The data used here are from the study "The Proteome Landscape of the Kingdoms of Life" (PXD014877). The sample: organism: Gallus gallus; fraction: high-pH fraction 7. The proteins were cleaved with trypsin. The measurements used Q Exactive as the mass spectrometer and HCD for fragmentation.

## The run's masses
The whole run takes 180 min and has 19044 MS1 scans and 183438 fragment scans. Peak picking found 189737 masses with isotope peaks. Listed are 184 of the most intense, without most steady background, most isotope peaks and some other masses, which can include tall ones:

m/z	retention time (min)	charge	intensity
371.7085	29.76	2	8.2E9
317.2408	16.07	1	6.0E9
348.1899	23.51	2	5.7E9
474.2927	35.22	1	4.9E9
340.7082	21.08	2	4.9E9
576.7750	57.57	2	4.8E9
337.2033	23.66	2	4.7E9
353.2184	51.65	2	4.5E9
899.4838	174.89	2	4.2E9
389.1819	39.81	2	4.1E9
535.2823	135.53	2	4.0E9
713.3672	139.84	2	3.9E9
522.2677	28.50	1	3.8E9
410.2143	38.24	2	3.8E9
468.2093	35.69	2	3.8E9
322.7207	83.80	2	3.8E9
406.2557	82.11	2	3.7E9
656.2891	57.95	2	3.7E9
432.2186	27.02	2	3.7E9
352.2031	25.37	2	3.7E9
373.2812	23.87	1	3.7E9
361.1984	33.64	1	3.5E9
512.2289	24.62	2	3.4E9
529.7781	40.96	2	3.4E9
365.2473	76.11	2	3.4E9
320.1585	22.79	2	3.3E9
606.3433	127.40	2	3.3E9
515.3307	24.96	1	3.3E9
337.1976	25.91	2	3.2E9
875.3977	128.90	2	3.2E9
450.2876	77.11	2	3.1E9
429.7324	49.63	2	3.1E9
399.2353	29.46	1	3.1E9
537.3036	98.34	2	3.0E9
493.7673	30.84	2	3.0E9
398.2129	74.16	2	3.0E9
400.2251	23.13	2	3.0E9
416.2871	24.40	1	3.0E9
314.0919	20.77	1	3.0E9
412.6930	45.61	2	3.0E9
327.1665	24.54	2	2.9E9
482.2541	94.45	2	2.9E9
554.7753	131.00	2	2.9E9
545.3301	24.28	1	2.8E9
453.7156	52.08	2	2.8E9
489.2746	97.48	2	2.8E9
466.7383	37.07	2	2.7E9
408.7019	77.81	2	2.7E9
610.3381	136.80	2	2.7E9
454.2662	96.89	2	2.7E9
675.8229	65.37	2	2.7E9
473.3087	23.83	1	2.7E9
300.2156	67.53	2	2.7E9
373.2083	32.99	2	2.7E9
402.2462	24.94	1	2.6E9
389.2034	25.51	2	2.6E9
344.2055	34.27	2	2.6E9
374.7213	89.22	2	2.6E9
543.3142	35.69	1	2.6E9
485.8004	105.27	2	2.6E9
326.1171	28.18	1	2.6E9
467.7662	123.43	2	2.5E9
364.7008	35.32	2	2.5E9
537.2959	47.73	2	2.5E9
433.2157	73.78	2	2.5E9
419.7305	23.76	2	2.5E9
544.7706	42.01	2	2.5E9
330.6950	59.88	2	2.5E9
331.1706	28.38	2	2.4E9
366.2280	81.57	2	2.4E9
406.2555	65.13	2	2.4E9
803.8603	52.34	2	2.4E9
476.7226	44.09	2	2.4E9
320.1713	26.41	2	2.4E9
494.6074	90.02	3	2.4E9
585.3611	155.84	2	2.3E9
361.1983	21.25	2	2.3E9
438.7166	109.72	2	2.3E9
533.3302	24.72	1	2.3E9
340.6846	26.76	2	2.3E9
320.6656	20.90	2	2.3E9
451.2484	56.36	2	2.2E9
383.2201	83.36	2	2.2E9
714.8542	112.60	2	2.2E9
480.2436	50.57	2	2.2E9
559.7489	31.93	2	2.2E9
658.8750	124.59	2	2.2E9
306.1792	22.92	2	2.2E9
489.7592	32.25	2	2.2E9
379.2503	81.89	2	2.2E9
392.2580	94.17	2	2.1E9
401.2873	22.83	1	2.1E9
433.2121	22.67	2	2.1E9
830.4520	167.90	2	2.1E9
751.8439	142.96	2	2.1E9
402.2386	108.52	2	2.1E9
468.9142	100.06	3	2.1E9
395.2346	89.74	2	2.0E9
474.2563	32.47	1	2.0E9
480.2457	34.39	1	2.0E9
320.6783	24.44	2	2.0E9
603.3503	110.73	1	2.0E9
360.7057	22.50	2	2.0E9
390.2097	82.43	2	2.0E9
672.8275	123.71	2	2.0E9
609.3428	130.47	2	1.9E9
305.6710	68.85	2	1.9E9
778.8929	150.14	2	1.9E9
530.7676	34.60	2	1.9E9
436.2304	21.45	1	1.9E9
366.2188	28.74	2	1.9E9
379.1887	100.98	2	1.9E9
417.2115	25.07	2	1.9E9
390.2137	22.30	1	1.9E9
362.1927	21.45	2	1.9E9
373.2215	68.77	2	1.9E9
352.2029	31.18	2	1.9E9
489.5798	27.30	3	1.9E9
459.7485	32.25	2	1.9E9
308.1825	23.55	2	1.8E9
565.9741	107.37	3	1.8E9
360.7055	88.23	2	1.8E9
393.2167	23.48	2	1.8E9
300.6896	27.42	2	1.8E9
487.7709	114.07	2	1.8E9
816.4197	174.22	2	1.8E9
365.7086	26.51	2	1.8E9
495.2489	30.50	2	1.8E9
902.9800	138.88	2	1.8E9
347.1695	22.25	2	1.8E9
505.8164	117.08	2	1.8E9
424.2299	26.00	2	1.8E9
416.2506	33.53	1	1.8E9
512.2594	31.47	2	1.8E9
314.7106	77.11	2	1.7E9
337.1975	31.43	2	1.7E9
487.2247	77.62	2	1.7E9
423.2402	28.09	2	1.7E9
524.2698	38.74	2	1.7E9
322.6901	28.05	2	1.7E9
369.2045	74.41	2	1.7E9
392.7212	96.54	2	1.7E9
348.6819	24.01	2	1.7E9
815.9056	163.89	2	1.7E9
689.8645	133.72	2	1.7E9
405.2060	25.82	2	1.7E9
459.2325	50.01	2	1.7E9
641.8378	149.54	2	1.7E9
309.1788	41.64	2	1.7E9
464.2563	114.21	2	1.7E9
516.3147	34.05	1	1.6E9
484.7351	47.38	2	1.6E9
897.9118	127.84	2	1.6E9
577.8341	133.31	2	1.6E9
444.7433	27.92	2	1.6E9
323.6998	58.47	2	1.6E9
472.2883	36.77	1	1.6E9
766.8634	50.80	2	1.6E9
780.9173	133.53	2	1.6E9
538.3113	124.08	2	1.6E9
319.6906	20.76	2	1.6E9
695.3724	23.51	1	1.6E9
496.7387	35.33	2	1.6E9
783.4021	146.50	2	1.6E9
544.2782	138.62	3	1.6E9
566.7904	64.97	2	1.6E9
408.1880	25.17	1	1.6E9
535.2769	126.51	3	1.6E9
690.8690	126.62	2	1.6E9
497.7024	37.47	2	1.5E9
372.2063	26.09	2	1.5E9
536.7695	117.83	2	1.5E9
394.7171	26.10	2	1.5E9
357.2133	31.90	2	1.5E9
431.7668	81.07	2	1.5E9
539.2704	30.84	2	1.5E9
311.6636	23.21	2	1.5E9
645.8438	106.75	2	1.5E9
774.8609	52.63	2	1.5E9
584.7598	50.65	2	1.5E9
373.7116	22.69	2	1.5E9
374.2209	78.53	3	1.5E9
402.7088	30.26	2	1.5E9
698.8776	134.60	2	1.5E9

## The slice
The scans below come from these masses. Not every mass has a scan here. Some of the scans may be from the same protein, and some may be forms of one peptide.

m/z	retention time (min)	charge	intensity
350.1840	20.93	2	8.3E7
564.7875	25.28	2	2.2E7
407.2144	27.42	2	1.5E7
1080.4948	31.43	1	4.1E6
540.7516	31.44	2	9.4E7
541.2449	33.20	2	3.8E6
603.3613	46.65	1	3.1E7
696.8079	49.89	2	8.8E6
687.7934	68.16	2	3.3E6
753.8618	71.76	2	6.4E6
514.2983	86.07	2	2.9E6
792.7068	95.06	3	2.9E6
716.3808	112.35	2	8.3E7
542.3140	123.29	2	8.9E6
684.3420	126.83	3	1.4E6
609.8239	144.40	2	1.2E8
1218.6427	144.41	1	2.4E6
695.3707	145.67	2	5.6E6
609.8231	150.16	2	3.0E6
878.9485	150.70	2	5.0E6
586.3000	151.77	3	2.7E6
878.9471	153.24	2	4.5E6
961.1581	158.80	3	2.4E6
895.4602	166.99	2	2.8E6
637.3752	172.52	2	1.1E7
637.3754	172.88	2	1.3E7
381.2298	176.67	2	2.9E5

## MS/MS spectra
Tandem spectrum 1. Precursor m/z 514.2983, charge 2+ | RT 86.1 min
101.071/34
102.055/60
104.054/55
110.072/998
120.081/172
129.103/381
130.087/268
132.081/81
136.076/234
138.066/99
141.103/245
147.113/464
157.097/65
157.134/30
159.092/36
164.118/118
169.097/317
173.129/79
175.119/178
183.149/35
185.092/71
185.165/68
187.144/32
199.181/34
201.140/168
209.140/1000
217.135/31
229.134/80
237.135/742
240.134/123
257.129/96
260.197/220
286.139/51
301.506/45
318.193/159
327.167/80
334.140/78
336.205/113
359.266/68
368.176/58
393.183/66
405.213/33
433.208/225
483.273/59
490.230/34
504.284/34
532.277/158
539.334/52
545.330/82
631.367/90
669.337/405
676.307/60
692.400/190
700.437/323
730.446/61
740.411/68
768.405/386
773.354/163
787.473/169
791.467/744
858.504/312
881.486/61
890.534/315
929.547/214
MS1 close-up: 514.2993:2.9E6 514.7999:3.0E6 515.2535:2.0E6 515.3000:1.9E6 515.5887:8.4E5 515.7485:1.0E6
Identified fragments: no ion series assigned
Best candidate: no peptide assigned

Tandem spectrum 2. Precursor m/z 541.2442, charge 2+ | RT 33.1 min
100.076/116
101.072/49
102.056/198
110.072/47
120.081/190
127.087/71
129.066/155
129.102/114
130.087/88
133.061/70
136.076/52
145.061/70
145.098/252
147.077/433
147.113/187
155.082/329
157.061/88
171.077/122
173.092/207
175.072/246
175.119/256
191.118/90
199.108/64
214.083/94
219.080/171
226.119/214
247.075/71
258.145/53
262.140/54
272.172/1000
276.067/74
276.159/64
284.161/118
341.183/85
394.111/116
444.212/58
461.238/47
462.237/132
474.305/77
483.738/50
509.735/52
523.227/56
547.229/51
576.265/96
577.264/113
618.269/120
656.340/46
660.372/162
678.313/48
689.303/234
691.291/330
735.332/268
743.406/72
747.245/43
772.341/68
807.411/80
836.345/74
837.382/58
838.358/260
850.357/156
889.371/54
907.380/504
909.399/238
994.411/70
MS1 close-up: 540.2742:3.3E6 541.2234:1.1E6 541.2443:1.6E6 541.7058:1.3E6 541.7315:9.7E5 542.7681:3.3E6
Identified fragments: 147.113: y1+ | 262.140: y2+ | 461.238: y4+ | 576.265: y5+ | 691.291: y6+ | 838.358: y7+ | 909.399: y8+ | 173.092: b2+ | 129.102: y1-H2O+ | 130.087: y1-NH3+ | 444.212: y4-NH3+ | 155.082: b2-H2O+ | 226.119: b3-H2O+ | 145.098: a2+ | 101.072: imm Q | 120.081: imm F
Best candidate: ATAFN(+0.98)DQADK (very strong, 99%)
Protein: Replication protein A 70 kDa DNA-binding subunit (RPA1, Q5ZJJ2)

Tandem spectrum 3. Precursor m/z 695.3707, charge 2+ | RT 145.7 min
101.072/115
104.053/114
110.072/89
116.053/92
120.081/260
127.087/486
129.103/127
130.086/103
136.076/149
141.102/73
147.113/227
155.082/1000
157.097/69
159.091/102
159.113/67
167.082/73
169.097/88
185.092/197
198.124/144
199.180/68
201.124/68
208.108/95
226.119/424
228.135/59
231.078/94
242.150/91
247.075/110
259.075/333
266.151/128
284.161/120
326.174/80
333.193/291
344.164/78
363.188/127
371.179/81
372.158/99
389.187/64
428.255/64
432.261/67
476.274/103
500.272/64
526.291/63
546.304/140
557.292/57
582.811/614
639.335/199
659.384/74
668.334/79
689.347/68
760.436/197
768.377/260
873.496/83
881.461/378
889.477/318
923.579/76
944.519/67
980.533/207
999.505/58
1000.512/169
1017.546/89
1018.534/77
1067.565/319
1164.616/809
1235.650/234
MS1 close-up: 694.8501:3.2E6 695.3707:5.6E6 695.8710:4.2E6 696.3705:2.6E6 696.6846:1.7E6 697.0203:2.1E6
Identified fragments: 147.113: y1+ | 363.188: y3+ | 476.274: y4+ | 639.335: y5+ | 768.377: y6+ | 881.461: y7+ | 980.533: y8+ | 1067.565: y9+ | 1164.616: y10+ | 582.811: y10++ | 1235.650: y11+ | 155.082: b2+ | 226.119: b3+ | 129.103: y1-H2O+ | 130.086: y1-NH3+ | 208.108: b3-H2O+ | 127.087: a2+ | 198.124: a3+ | 141.102: PA-CO internal | 157.097: PS-CO internal | 167.082: PS-H2O internal | 169.097: PA internal | 185.092: PS internal | 201.124: LS internal | 266.151: PAP internal | 284.161: PSV internal | 526.291: PSVLE internal | 689.347: PSVLEY internal | 136.076: imm Y
Best candidate: GPAPSVLEYLSEK (strong, 90%)
Protein: G-patch domain containing 1 (GPATCH1, A0A8V1A4T5)

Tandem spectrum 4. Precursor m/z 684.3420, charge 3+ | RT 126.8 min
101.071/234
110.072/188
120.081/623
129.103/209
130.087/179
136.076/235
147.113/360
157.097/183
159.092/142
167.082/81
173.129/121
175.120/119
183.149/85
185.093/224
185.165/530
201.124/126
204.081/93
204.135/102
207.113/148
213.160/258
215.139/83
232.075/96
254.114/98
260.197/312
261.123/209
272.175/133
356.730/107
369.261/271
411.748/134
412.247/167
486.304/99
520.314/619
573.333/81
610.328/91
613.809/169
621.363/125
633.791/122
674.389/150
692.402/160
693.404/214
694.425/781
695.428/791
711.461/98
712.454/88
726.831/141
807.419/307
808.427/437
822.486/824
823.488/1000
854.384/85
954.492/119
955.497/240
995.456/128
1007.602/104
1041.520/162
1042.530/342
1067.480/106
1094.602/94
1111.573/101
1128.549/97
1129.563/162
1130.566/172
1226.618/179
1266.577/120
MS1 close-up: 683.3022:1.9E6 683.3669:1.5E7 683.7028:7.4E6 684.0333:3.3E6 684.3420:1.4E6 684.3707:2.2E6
Identified fragments: 175.120: y1+ | 1266.577: y11+ | 633.791: y11++ | 726.831: y12++ | 213.160: b2+ | 185.165: a2+ | 120.081: imm F | 159.092: imm W
Best candidate: LVTATLWGNEAEK(+57.02)FDGSR (very weak, 30%)
Protein: Replication protein A 70 kDa DNA-binding subunit (RPA1, Q5ZJJ2), if the peptide is right

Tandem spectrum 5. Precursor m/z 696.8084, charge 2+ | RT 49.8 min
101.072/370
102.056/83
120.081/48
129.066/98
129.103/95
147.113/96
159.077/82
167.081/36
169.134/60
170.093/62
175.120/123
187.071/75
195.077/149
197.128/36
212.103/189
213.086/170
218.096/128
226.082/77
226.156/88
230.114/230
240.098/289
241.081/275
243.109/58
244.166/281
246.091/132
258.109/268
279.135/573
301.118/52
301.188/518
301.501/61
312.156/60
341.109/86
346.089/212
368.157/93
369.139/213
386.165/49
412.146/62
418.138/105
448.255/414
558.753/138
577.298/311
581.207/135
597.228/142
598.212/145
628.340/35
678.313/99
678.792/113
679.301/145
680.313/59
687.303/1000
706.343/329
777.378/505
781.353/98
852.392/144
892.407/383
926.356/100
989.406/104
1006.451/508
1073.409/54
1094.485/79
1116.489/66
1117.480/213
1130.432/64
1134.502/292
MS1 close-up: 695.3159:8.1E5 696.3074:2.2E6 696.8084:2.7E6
Identified fragments: 147.113: y1+ | 244.166: y2+ | 301.188: y3+ | 448.255: y4+ | 577.298: y5+ | 706.343: y6+ | 777.378: y7+ | 892.407: y8+ | 1006.451: y9+ | 1134.502: y10+ | 258.109: b2+ | 386.165: b3+ | 129.103: y1-H2O+ | 226.156: y2-H2O+ | 1116.489: y10-H2O+ | 1117.480: y10-NH3+ | 558.753: y10-H2O++ | 240.098: b2-H2O+ | 241.081: b2-NH3+ | 368.157: b3-H2O+ | 369.139: b3-NH3+ | 597.228: b5-H2O+ | 598.212: b5-NH3+ | 926.356: b8-H2O+ | 1073.409: b9-H2O+ | 1130.432: b10-H2O+ | 101.072: a1+ | 230.114: a2+ | 687.303: prec-H2O++ | 159.077: DA-CO internal | 187.071: DA internal | 243.109: QN internal | 102.056: imm E | 120.081: imm F
Best candidate: QEQNDAEEFGPK at M+1 (very strong, 99%)
Protein: G-patch domain containing 1 (GPATCH1, A0A8V1A4T5)

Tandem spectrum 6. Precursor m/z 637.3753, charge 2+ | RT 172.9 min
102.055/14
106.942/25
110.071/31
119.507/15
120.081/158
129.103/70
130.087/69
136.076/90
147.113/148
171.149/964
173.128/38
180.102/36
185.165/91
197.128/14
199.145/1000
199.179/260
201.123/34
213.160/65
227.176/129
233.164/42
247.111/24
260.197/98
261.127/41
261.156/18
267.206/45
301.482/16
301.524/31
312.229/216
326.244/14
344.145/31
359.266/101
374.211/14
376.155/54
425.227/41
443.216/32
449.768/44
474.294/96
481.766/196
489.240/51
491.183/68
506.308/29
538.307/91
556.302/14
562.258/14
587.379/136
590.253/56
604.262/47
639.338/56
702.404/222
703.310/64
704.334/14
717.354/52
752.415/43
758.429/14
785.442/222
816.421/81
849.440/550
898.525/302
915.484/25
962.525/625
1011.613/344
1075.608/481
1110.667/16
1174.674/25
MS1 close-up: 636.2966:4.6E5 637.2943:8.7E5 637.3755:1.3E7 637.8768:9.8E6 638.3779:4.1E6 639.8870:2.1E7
Identified fragments: 147.113: y1+ | 260.197: y2+ | 359.266: y3+ | 474.294: y4+ | 587.379: y5+ | 702.404: y6+ | 849.440: y7+ | 425.227: y7++ | 962.525: y8+ | 481.766: y8++ | 1075.608: y9+ | 538.307: y9++ | 1174.674: y10+ | 199.145: b2+ | 312.229: b3+ | 915.484: b8+ | 129.103: y1-H2O+ | 130.087: y1-NH3+ | 785.442: y7-CH4SO+ | 898.525: y8-CH4SO+ | 449.768: y8-CH4SO++ | 1011.613: y9-CH4SO+ | 506.308: y9-CH4SO++ | 171.149: a2+ | 185.165: VI-CO internal | 199.179: IL-CO internal | 213.160: VI internal | 227.176: IL internal | 261.127: LM(+15.99) internal | 326.244: VIL internal | 344.145: DLD internal | 374.211: ILM(+15.99) internal | 376.155: LM(+15.99)D internal | 443.216: DLDV internal | 489.240: ILM(+15.99)D internal | 491.183: M(+15.99)DLD internal
Best candidate: VVILM(+15.99)DLDVLK (very strong, 99%)
Protein: Replication protein A 70 kDa DNA-binding subunit (RPA1, Q5ZJJ2)

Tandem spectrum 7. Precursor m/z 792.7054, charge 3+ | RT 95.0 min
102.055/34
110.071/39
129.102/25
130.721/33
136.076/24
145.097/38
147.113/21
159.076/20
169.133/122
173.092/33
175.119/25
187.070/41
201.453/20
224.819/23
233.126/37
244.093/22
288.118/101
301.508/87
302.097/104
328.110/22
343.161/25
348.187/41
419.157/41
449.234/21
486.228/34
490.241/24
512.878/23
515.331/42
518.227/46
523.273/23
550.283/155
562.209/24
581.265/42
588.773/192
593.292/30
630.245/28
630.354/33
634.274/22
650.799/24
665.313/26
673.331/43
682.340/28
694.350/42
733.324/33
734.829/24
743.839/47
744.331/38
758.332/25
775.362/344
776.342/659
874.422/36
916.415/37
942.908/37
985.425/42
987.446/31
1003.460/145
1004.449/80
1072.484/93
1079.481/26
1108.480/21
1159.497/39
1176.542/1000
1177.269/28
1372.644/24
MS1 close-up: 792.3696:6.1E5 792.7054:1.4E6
Identified fragments: 175.119: y1+ | 673.331: y6+ | 916.415: y8+ | 1079.481: y9+ | 1176.542: y10+ | 588.773: y10++ | 1372.644: y12+ | 173.092: b2+ | 288.118: b3+ | 419.157: b4+ | 518.227: b5+ | 733.324: b8+ | 1003.460: b11+ | 1159.497: y10-NH3+ | 985.425: b11-H2O+ | 145.097: a2+ | 159.076: GT internal | 187.070: AD internal | 244.093: NE internal | 102.055: imm E | 136.076: imm Y
Best candidate: TADMVGGTVGNPVPYNEGQGQQR at M+1 (very strong, 98%)
Protein: Replication protein A 70 kDa DNA-binding subunit (RPA1, Q5ZJJ2)

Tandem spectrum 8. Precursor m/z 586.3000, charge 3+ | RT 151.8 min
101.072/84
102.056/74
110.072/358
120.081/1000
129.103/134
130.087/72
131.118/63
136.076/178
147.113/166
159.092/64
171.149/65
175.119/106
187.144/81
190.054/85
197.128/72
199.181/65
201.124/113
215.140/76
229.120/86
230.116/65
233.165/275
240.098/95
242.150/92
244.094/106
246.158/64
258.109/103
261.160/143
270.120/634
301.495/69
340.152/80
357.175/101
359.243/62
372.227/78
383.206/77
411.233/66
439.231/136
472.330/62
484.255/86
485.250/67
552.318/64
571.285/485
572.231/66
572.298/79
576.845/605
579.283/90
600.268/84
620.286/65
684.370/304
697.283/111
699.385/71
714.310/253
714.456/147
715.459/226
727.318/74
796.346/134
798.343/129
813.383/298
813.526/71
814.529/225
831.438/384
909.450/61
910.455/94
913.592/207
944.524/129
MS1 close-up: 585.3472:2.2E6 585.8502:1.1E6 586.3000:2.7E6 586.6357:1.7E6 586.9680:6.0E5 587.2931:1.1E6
Identified fragments: 270.120: y3+ | 383.206: y4+ | 484.255: y5+ | 571.285: y6+ | 684.370: y7+ | 831.438: y8+ | 944.524: y9+ | 242.150: b2+ | 357.175: b3+ | 600.268: b5+ | 714.310: b6+ | 813.383: b7+ | 340.152: b3-NH3+ | 697.283: b6-NH3+ | 796.346: b7-NH3+ | 187.144: TL-CO internal | 197.128: TL-H2O internal | 201.124: IS internal | 215.140: TL internal | 233.165: LF-CO internal | 244.094: QD internal | 261.160: LF internal | 439.231: STLH internal | 101.072: imm Q | 110.072: imm H | 120.081: imm F
Best candidate: LQDQDNVLFISTLHGG (very strong, 99%)
Protein: Ubiquitin-related modifier 1 (URM1, Q5ZJU4)
Another precursor seems to contribute: QEVVELLLAR [z=2] - 175.119: y1+ | 246.158: y2+ | 258.109: b2+ | 359.243: y3+ | 472.330: y4+ | 714.456: y6+ | 813.526: y7+

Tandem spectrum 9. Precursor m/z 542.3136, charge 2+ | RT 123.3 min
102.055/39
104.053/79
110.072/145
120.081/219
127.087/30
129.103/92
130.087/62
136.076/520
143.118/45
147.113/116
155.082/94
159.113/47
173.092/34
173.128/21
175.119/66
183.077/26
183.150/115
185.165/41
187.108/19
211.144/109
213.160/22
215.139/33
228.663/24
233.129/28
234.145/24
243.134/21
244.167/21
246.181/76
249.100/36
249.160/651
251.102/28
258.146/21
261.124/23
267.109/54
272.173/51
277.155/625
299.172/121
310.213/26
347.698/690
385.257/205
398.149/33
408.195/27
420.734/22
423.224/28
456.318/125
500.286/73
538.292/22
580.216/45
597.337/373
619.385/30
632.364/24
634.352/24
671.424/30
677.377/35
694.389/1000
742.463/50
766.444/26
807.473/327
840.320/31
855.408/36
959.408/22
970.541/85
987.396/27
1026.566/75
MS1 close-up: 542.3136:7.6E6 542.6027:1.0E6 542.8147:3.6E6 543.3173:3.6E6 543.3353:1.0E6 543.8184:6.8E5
Identified fragments: 175.119: y1+ | 272.173: y2+ | 385.257: y3+ | 500.286: y4+ | 597.337: y5+ | 299.172: y5++ | 694.389: y6+ | 347.698: y6++ | 807.473: y7+ | 970.541: y8+ | 277.155: b2+ | 249.160: a2+ | 183.150: LP-CO internal | 211.144: LP internal | 423.224: LPPD internal | 136.076: imm Y
Best candidate: IYLPPDLPR (very strong, 99%)
Protein: G-patch domain containing 1 (GPATCH1, A0A8V1A4T5)

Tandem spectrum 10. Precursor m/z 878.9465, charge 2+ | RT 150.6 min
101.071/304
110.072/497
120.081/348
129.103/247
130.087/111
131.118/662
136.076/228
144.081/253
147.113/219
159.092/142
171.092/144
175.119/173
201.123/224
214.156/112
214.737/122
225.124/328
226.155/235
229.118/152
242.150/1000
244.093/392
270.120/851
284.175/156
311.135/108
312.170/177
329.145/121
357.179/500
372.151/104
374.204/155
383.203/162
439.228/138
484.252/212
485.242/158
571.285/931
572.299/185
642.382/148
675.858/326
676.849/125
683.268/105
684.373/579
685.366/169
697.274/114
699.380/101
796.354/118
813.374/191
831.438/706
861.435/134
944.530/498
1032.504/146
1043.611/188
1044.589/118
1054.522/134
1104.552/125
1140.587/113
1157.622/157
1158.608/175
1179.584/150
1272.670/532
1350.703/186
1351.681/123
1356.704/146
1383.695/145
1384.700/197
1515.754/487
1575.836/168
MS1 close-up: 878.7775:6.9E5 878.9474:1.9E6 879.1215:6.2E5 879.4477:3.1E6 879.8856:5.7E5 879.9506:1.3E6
The same neutral mass as scan 8, in a different charge state. Recurring here: scan 8's b7+, y3+, y4+, y5+, y6+, y7+, y8+ and y9+.
Identified fragments: 270.120: y3+ | 383.203: y4+ | 484.252: y5+ | 571.285: y6+ | 684.373: y7+ | 831.438: y8+ | 944.530: y9+ | 1157.622: y11+ | 1272.670: y12+ | 1515.754: y14+ | 242.150: b2+ | 357.179: b3+ | 485.242: b4+ | 813.374: b7+ | 1140.587: y11-NH3+ | 1383.695: y13-NH3+ | 225.124: b2-NH3+ | 697.274: b6-NH3+ | 796.354: b7-NH3+ | 1356.704: b12-H2O+ | 214.156: a2+ | 201.123: IS internal | 244.093: QD internal | 329.145: DNV internal | 372.151: QDQ internal | 439.228: STLH internal | 101.071: imm Q | 110.072: imm H | 120.081: imm F | 1384.700: y13-NH3+ iso1
Best candidate: LQDQDNVLFISTLHGG (very strong, 99%)
Protein: Ubiquitin-related modifier 1 (URM1, Q5ZJU4)

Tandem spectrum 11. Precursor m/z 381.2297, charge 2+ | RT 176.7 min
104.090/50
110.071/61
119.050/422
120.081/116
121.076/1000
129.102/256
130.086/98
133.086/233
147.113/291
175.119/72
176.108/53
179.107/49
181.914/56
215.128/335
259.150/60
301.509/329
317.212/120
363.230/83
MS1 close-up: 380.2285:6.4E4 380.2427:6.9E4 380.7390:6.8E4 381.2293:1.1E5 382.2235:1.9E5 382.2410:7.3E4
Identified fragments: no ion series assigned
Best candidate: no reliable match

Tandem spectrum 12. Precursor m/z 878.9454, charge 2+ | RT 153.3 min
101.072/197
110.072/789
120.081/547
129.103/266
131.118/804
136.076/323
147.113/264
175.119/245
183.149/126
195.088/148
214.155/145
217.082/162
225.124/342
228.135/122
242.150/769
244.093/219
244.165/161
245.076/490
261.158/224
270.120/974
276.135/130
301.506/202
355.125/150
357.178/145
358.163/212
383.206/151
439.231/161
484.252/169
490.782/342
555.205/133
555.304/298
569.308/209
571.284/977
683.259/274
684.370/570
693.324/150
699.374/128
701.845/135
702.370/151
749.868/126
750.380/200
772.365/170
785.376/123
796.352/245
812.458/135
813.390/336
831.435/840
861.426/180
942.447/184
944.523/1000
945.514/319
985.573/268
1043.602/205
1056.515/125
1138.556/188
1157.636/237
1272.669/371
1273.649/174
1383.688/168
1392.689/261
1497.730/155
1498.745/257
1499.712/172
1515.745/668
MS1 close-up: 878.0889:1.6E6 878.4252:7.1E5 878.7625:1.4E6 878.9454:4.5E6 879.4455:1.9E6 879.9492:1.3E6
The same neutral mass as scan 8, in a different charge state. Recurring here: that scan's b3+, y3+, y4+, y5+, y6+, y7+, y8+ and y9+.
Identified fragments: 270.120: y3+ | 383.206: y4+ | 484.252: y5+ | 571.284: y6+ | 684.370: y7+ | 831.435: y8+ | 944.523: y9+ | 1043.602: y10+ | 1157.636: y11+ | 1272.669: y12+ | 1515.745: y14+ | 242.150: b2+ | 357.178: b3+ | 1273.649: b11+ | 1383.688: y13-NH3+ | 1497.730: y14-H2O+ | 749.868: y14-NH3++ | 225.124: b2-NH3+ | 796.352: b7-NH3+ | 1056.515: b9-NH3+ | 214.155: a2+ | 195.088: HG internal | 244.093: QD internal | 439.231: STLH internal | 101.072: imm Q | 110.072: imm H | 120.081: imm F | 1498.745: y14-H2O+ iso1
Best candidate: LQDQDNVLFISTLHGG (very strong, 99%)
Protein: Ubiquitin-related modifier 1 (URM1, Q5ZJU4)

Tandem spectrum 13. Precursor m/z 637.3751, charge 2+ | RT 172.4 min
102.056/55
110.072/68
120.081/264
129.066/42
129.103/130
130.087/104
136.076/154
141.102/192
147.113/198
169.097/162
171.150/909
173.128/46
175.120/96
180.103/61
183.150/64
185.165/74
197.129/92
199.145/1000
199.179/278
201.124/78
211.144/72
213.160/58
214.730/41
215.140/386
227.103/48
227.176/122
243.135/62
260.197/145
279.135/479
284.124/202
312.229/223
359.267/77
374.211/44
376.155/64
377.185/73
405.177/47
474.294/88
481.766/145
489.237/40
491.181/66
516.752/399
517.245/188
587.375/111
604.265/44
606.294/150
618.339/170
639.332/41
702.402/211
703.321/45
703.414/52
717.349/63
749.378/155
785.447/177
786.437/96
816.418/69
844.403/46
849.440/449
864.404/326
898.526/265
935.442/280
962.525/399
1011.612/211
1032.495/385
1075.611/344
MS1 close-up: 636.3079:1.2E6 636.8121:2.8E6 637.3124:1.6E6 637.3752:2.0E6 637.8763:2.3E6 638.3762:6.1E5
Same precursor as scan 6. Shared peaks include scan 6's y3+, y4+, y5+, y6+, y7+, y8+, y8++ and y9+.
Identified fragments: 147.113: y1+ | 260.197: y2+ | 359.267: y3+ | 474.294: y4+ | 587.375: y5+ | 702.402: y6+ | 849.440: y7+ | 962.525: y8+ | 481.766: y8++ | 1075.611: y9+ | 199.145: b2+ | 312.229: b3+ | 129.103: y1-H2O+ | 130.087: y1-NH3+ | 785.447: y7-CH4SO+ | 898.526: y8-CH4SO+ | 1011.612: y9-CH4SO+ | 171.150: a2+ | 374.211: ILM(+15.99) internal | 376.155: LM(+15.99)D internal | 489.237: ILM(+15.99)D internal | 491.181: M(+15.99)DLD internal
Best candidate: VVILM(+15.99)DLDVLK (very strong, 99%)
Protein: Replication protein A 70 kDa DNA-binding subunit (RPA1, Q5ZJJ2)

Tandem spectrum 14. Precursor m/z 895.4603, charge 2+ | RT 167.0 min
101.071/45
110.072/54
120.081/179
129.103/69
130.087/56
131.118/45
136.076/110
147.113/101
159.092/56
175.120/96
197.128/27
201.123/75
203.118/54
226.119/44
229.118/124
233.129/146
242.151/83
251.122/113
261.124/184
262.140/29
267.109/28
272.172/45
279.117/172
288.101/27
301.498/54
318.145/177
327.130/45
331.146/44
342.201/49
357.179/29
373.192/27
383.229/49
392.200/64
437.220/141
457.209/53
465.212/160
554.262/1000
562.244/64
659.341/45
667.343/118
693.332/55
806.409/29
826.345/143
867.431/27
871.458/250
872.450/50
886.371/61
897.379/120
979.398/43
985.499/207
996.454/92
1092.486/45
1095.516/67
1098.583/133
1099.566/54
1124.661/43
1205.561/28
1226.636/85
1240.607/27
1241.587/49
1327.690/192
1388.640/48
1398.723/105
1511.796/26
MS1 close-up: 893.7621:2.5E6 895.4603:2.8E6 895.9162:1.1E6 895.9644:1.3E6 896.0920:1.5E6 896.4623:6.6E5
Identified fragments: 175.120: y1+ | 562.244: y4+ | 871.458: y7+ | 985.499: y8+ | 1098.583: y9+ | 1226.636: y10+ | 1327.690: y11+ | 1398.723: y12+ | 1511.796: y13+ | 279.117: b2+ | 392.200: b3+ | 251.122: a2+ | 342.201: LVE internal | 101.071: imm Q | 120.081: imm F
Best candidate: FMLATQLNPLVEEER (very strong, 99%)
Protein: Replication protein A 70 kDa DNA-binding subunit (RPA1, Q5ZJJ2)

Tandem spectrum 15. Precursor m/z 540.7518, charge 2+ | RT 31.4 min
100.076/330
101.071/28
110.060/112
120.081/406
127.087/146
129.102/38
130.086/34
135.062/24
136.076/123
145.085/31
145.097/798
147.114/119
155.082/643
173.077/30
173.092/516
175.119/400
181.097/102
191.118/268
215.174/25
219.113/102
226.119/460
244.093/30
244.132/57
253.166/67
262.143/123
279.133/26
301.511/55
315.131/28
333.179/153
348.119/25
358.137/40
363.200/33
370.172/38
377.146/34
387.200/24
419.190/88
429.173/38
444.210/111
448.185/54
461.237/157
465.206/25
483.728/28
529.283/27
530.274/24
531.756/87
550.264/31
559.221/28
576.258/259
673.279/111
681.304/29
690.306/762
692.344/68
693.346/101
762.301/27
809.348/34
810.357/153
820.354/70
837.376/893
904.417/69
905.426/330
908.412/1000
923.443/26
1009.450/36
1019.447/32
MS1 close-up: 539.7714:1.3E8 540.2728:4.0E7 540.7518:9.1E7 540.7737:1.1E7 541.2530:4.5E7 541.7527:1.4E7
Relative to scan 2, the neutral mass is about 0.98 Da lighter. Recurring here: scan 2's b2+, y1+, y2+, y4+ and y5+. Shifted by that mass: that scan's y6+ to 690.306, y7+ to 837.376, y8+ to 908.412.
Identified fragments: 147.114: y1+ | 262.143: y2+ | 333.179: y3+ | 461.237: y4+ | 576.258: y5+ | 690.306: y6+ | 837.376: y7+ | 419.190: y7++ | 908.412: y8+ | 1009.450: y9+ | 173.092: b2+ | 244.132: b3+ | 129.102: y1-H2O+ | 130.086: y1-NH3+ | 444.210: y4-NH3+ | 673.279: y6-NH3+ | 820.354: y7-NH3+ | 155.082: b2-H2O+ | 226.119: b3-H2O+ | 145.097: a2+ | 531.756: prec-H2O++ | 191.118: AF-CO internal | 219.113: AF internal | 244.093: DQ internal | 315.131: DQA internal | 358.137: NDQ internal | 377.146: FND internal | 429.173: NDQA internal | 448.185: AFND internal | 101.071: imm Q | 120.081: imm F
Best candidate: ATAFNDQADK (very strong, 99%)
Protein: Replication protein A 70 kDa DNA-binding subunit (RPA1, Q5ZJJ2)

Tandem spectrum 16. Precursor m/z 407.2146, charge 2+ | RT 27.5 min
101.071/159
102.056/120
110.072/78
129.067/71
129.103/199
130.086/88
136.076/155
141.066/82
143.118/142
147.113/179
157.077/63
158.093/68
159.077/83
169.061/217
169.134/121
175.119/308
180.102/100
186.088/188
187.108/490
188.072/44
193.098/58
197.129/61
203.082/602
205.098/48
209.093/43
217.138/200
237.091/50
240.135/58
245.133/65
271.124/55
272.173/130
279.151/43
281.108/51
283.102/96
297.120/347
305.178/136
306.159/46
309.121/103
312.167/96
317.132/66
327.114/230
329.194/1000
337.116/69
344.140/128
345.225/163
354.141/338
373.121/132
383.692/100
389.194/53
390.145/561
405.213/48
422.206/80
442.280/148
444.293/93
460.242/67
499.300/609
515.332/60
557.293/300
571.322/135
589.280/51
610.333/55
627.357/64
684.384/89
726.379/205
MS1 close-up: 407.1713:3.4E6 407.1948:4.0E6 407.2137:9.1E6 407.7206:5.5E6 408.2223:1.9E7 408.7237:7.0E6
Identified fragments: 175.119: y1+ | 272.173: y2+ | 329.194: y3+ | 442.280: y4+ | 499.300: y5+ | 627.357: y6+ | 684.384: y7+ | 158.093: y1-NH3+ | 312.167: y3-NH3+ | 610.333: y6-NH3+ | 169.061: b2-H2O+ | 297.120: b3-H2O+ | 354.141: b4-H2O+ | 102.056: a1+ | 159.077: a2+ | 101.071: imm Q
Best candidate: EGQGIGPR (very strong, 99%)
Protein: G-patch domain containing 1 (GPATCH1, A0A8V1A4T5)

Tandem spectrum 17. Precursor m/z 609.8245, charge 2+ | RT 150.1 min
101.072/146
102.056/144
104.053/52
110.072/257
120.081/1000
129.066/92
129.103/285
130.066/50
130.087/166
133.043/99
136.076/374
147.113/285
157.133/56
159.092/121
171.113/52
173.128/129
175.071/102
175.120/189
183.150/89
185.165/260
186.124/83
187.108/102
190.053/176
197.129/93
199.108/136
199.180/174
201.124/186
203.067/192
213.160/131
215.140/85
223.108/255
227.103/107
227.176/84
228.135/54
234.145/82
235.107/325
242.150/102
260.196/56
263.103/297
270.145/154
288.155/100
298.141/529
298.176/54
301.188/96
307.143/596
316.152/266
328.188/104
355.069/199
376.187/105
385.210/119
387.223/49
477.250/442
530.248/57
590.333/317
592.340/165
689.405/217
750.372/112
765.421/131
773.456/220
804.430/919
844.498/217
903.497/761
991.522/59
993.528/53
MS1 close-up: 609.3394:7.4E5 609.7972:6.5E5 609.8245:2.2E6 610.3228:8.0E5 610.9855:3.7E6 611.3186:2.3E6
Identified fragments: 147.113: y1+ | 307.143: y2+ | 477.250: y4+ | 590.333: y5+ | 689.405: y6+ | 804.430: y7+ | 903.497: y8+ | 203.067: b2+ | 316.152: b3+ | 530.248: b5+ | 129.103: y1-H2O+ | 130.087: y1-NH3+ | 298.141: b3-H2O+ | 175.071: a2+ | 288.155: a3+ | 328.188: IVD internal | 385.210: DVIG internal | 133.043: imm C(cam)
Best candidate: DSIVDVIGIC(+57.02)K (very strong, 99%)
Protein: Replication protein A 70 kDa DNA-binding subunit (RPA1, Q5ZJJ2)

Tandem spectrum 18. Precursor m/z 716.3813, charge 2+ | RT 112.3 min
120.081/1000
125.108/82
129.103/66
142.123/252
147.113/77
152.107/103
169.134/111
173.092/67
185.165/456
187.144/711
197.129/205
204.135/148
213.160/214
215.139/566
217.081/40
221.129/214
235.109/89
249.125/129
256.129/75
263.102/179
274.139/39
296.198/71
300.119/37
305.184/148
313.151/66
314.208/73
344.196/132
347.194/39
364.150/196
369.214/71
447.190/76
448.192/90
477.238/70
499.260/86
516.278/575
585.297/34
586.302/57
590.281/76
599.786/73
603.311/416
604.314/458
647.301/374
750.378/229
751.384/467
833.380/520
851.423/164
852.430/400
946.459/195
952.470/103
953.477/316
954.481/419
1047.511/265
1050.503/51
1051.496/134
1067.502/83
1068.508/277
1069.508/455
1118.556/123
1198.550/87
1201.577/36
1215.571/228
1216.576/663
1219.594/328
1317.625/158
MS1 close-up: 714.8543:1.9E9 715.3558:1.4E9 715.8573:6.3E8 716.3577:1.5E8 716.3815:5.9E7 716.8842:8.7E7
Identified fragments: 147.113: y1+ | 347.194: y3+ | 590.281: y5+ | 647.301: y6+ | 833.380: y7+ | 946.459: y8+ | 1047.511: y9+ | 1118.556: y10+ | 1219.594: y11+ | 213.160: b2+ | 314.208: b3+ | 129.103: y1-H2O+ | 1201.577: y11-H2O+ | 296.198: b3-H2O+ | 185.165: a2+ | 256.129: TAT-H2O internal | 274.139: TAT internal
Best candidate: LVTATLWGNEAEK (strong, 90%)
Protein: Replication protein A 70 kDa DNA-binding subunit (RPA1, Q5ZJJ2)
Another precursor seems to contribute: LTFDTTFSPNTGK [z=2] - 204.135: y2+ | 215.139: b2+ | 305.184: y3+ | 477.238: b4+ | 516.278: y5+ | 603.311: y6+ | 750.378: y7+ | 851.423: y8+ | 952.470: y9+ | 1067.502: y10+

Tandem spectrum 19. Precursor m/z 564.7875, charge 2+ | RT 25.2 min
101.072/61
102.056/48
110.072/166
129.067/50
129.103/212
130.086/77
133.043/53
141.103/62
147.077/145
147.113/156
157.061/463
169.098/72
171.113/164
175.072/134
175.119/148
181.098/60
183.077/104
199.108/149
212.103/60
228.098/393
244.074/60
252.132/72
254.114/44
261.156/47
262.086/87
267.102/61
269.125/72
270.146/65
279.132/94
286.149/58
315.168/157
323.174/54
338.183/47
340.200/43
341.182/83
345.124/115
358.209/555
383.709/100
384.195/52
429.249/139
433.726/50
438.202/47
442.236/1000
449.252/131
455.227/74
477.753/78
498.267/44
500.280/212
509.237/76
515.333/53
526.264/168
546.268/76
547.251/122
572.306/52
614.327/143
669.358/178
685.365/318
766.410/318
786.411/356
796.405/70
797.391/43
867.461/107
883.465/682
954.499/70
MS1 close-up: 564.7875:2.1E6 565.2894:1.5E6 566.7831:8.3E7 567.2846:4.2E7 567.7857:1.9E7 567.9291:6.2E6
Identified fragments: 147.113: y1+ | 261.156: y2+ | 358.209: y3+ | 429.249: y4+ | 500.280: y5+ | 614.327: y6+ | 685.365: y7+ | 786.411: y8+ | 883.465: y9+ | 442.236: y9++ | 954.499: y10+ | 477.753: y10++ | 175.072: b2+ | 129.103: y1-H2O+ | 130.086: y1-NH3+ | 340.200: y3-H2O+ | 341.182: y3-NH3+ | 433.726: y9-NH3++ | 157.061: b2-H2O+ | 228.098: b3-H2O+ | 147.077: a2+ | 141.103: AP-CO internal | 169.098: AP internal | 171.113: PT-CO internal | 181.098: PT-H2O internal | 199.108: PT internal | 212.103: PN internal | 270.146: APT internal | 455.227: PTANA internal | 526.264: PTANAA internal
Best candidate: SSAPTANAAPNK (very strong, 99%)
Protein: Replication protein A 70 kDa DNA-binding subunit (RPA1, Q5ZJJ2)

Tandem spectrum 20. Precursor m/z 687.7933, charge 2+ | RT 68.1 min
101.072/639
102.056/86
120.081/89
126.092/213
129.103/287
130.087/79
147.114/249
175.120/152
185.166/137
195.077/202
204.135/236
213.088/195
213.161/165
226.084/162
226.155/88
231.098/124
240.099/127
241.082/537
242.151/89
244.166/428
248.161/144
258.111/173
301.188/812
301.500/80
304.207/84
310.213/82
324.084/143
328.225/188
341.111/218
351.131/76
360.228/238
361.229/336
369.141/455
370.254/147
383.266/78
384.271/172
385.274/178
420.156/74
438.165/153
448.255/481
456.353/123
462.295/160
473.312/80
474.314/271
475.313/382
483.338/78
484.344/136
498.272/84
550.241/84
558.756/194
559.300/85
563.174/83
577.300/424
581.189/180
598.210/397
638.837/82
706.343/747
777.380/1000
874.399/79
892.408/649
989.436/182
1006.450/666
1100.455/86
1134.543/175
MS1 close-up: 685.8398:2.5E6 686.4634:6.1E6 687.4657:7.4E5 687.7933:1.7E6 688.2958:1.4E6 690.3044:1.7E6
Identified fragments: 147.114: y1+ | 244.166: y2+ | 301.188: y3+ | 448.255: y4+ | 577.300: y5+ | 706.343: y6+ | 777.380: y7+ | 892.408: y8+ | 1006.450: y9+ | 241.082: b2+ | 369.141: b3+ | 598.210: b5+ | 129.103: y1-H2O+ | 130.087: y1-NH3+ | 226.155: y2-H2O+ | 874.399: y8-H2O+ | 558.756: y10-H2O++ | 351.131: b3-H2O+ | 581.189: b5-NH3+ | 213.088: a2+ | 240.099: EQ-H2O internal | 258.111: EQ internal | 101.072: imm Q | 102.056: imm E | 120.081: imm F
Best candidate: (-17.03)-QEQNDAEEFGPK (very strong, 99%)
Protein: G-patch domain containing 1 (GPATCH1, A0A8V1A4T5)

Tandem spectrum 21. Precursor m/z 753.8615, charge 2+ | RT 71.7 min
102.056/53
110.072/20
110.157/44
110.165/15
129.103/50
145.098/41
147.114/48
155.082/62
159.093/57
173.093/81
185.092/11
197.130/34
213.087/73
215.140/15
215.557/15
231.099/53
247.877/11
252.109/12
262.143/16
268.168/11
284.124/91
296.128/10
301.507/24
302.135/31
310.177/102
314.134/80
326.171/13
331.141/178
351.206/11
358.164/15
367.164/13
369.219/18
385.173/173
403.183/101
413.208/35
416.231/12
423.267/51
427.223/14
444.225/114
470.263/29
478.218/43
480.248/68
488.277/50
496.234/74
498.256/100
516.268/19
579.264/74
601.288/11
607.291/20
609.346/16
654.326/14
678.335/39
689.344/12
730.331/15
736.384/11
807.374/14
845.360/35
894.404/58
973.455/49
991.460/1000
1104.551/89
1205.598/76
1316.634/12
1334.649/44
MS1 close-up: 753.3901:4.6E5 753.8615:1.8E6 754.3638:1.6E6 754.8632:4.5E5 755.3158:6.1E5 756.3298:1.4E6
Identified fragments: 147.114: y1+ | 262.143: y2+ | 478.218: y4+ | 579.264: y5+ | 678.335: y6+ | 807.374: y7+ | 894.404: y8+ | 991.460: y9+ | 496.234: y9++ | 1104.551: y10+ | 1205.598: y11+ | 1334.649: y12+ | 173.093: b2+ | 302.135: b3+ | 403.183: b4+ | 516.268: b5+ | 129.103: y1-H2O+ | 973.455: y9-H2O+ | 1316.634: y12-H2O+ | 155.082: b2-H2O+ | 284.124: b3-H2O+ | 385.173: b4-H2O+ | 498.256: b5-H2O+ | 145.098: a2+ | 488.277: a5+ | 185.092: PS internal | 197.130: TL-H2O internal | 213.087: TE-H2O internal | 215.140: TL internal | 231.099: TE internal | 314.134: PSE internal | 427.223: LPSE internal | 601.288: PSEVTS internal | 102.056: imm E
Best candidate: ATETLPSEVTSEDK (very strong, 99%)
Protein: G-patch domain containing 1 (GPATCH1, A0A8V1A4T5)

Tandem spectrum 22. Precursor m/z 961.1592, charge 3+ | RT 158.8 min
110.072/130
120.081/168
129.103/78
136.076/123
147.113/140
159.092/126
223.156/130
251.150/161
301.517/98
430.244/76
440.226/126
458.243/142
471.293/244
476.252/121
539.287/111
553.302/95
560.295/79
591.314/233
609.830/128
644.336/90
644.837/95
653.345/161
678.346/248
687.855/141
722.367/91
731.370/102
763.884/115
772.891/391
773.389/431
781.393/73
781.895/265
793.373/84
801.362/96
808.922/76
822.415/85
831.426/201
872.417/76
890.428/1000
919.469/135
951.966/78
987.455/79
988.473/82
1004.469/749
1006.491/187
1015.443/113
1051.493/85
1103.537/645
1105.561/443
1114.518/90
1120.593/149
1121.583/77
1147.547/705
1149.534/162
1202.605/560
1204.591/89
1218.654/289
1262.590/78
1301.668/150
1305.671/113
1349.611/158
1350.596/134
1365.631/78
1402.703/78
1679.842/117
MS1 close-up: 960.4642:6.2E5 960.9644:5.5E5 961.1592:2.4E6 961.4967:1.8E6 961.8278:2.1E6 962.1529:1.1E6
Identified fragments: 147.113: y1+ | 591.314: y5+ | 678.346: y6+ | 793.373: y7+ | 890.428: y8+ | 1004.469: y9+ | 1103.537: y10+ | 1202.605: y11+ | 1301.668: y12+ | 1402.703: y13+ | 919.469: b9+ | 1006.491: b10+ | 1105.561: b11+ | 1218.654: b12+ | 609.830: b12++ | 1305.671: b13+ | 653.345: b13++ | 1679.842: b17+ | 129.103: y1-H2O+ | 476.252: y4-H2O+ | 872.417: y8-H2O+ | 987.455: y9-NH3+ | 988.473: b10-H2O+ | 644.336: b13-H2O++ | 644.837: b13-NH3++ | 687.855: b14-H2O++ | 731.370: b15-H2O++ | 781.895: b16-H2O++ | 831.426: b17-H2O++ | 120.081: imm F
Best candidate: VSDFGGRSLSVLSSSTVVVNPDSPEAFK (very strong, 99%)
Protein: Replication protein A 70 kDa DNA-binding subunit (RPA1, Q5ZJJ2)

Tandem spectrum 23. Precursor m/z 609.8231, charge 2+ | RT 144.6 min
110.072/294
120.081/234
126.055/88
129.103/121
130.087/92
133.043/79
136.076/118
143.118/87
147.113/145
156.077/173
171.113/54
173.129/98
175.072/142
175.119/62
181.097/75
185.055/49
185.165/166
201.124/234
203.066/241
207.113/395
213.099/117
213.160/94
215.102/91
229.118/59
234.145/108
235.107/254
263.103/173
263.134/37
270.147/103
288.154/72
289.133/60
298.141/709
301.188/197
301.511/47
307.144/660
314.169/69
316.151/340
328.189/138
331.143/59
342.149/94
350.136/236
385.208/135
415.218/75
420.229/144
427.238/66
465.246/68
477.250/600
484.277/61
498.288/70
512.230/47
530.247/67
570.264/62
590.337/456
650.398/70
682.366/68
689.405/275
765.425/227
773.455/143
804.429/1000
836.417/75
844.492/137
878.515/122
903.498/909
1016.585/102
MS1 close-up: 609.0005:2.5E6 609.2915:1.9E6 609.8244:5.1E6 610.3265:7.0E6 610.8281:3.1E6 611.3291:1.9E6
The same precursor as scan 17, but 5 min earlier. The peaks in common include that scan's b5+, y1+, y2+, y4+, y5+, y6+, y7+ and y8+.
Identified fragments: 147.113: y1+ | 307.144: y2+ | 420.229: y3+ | 477.250: y4+ | 590.337: y5+ | 689.405: y6+ | 804.429: y7+ | 903.498: y8+ | 1016.585: y9+ | 203.066: b2+ | 316.151: b3+ | 415.218: b4+ | 530.247: b5+ | 129.103: y1-H2O+ | 130.087: y1-NH3+ | 289.133: y2-H2O+ | 185.055: b2-H2O+ | 298.141: b3-H2O+ | 175.072: a2+ | 288.154: a3+ | 143.118: IG-CO internal | 171.113: IG internal | 173.129: SI-CO internal | 185.165: IV-CO internal | 201.124: SI internal | 213.160: IV internal | 215.102: VD internal | 314.169: VDV internal | 328.189: IVD internal | 331.143: GIC(+57.02) internal | 385.208: DVIG internal | 133.043: imm C(cam)
Best candidate: DSIVDVIGIC(+57.02)K (very strong, 99%)
Protein: Replication protein A 70 kDa DNA-binding subunit (RPA1, Q5ZJJ2)

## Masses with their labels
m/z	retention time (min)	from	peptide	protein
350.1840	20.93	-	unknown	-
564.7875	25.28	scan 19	SSAPTANAAPNK	RPA1
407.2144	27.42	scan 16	EGQGIGPR	GPATCH1
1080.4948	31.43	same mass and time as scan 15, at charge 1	ATAFNDQADK	RPA1
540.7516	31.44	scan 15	ATAFNDQADK	RPA1
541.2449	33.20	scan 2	ATAFN(+0.98)DQADK	RPA1
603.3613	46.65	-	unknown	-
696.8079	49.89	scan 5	QEQNDAEEFGPK at M+1	GPATCH1
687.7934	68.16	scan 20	(-17.03)-QEQNDAEEFGPK	GPATCH1
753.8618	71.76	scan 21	ATETLPSEVTSEDK	GPATCH1
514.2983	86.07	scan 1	unknown	-
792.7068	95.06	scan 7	TADMVGGTVGNPVPYNEGQGQQR at M+1	RPA1
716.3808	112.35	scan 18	LVTATLWGNEAEK	RPA1
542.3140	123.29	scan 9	IYLPPDLPR	GPATCH1
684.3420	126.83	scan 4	LVTATLWGNEAEK(+57.02)FDGSR (only a guess)	RPA1, if the peptide is right
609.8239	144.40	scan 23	DSIVDVIGIC(+57.02)K	RPA1
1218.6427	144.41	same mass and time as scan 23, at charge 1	DSIVDVIGIC(+57.02)K	RPA1
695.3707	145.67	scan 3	GPAPSVLEYLSEK	GPATCH1
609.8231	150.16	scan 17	DSIVDVIGIC(+57.02)K	RPA1
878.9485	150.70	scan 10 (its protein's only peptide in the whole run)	LQDQDNVLFISTLHGG	URM1 (rests on one peptide)
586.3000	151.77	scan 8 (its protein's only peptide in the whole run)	LQDQDNVLFISTLHGG	URM1 (rests on one peptide)
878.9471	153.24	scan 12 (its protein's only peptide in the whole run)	LQDQDNVLFISTLHGG	URM1 (rests on one peptide)
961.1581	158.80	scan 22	VSDFGGRSLSVLSSSTVVVNPDSPEAFK	RPA1
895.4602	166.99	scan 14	FMLATQLNPLVEEER	RPA1
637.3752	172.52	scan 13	VVILM(+15.99)DLDVLK	RPA1
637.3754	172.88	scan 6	VVILM(+15.99)DLDVLK	RPA1
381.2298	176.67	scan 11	unknown	-

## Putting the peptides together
- Scans 2, 6, 7, 13, 14, 15, 17, 18, 19, 22 and 23: 8 peptides of Replication protein A 70 kDa DNA-binding subunit (RPA1, Q5ZJJ2). These scans cover residues 55-69, 92-137, 232-241, 311-321, 352-364 and 380-407 of its 614 residues. Scan 4 may belong here too.
- Scans 3, 5, 9, 16, 20 and 21: 5 peptides of G-patch domain containing 1 (GPATCH1, A0A8V1A4T5). These scans cover residues 168-175, 364-372, 431-443, 724-737 and 819-830 of its 928 residues.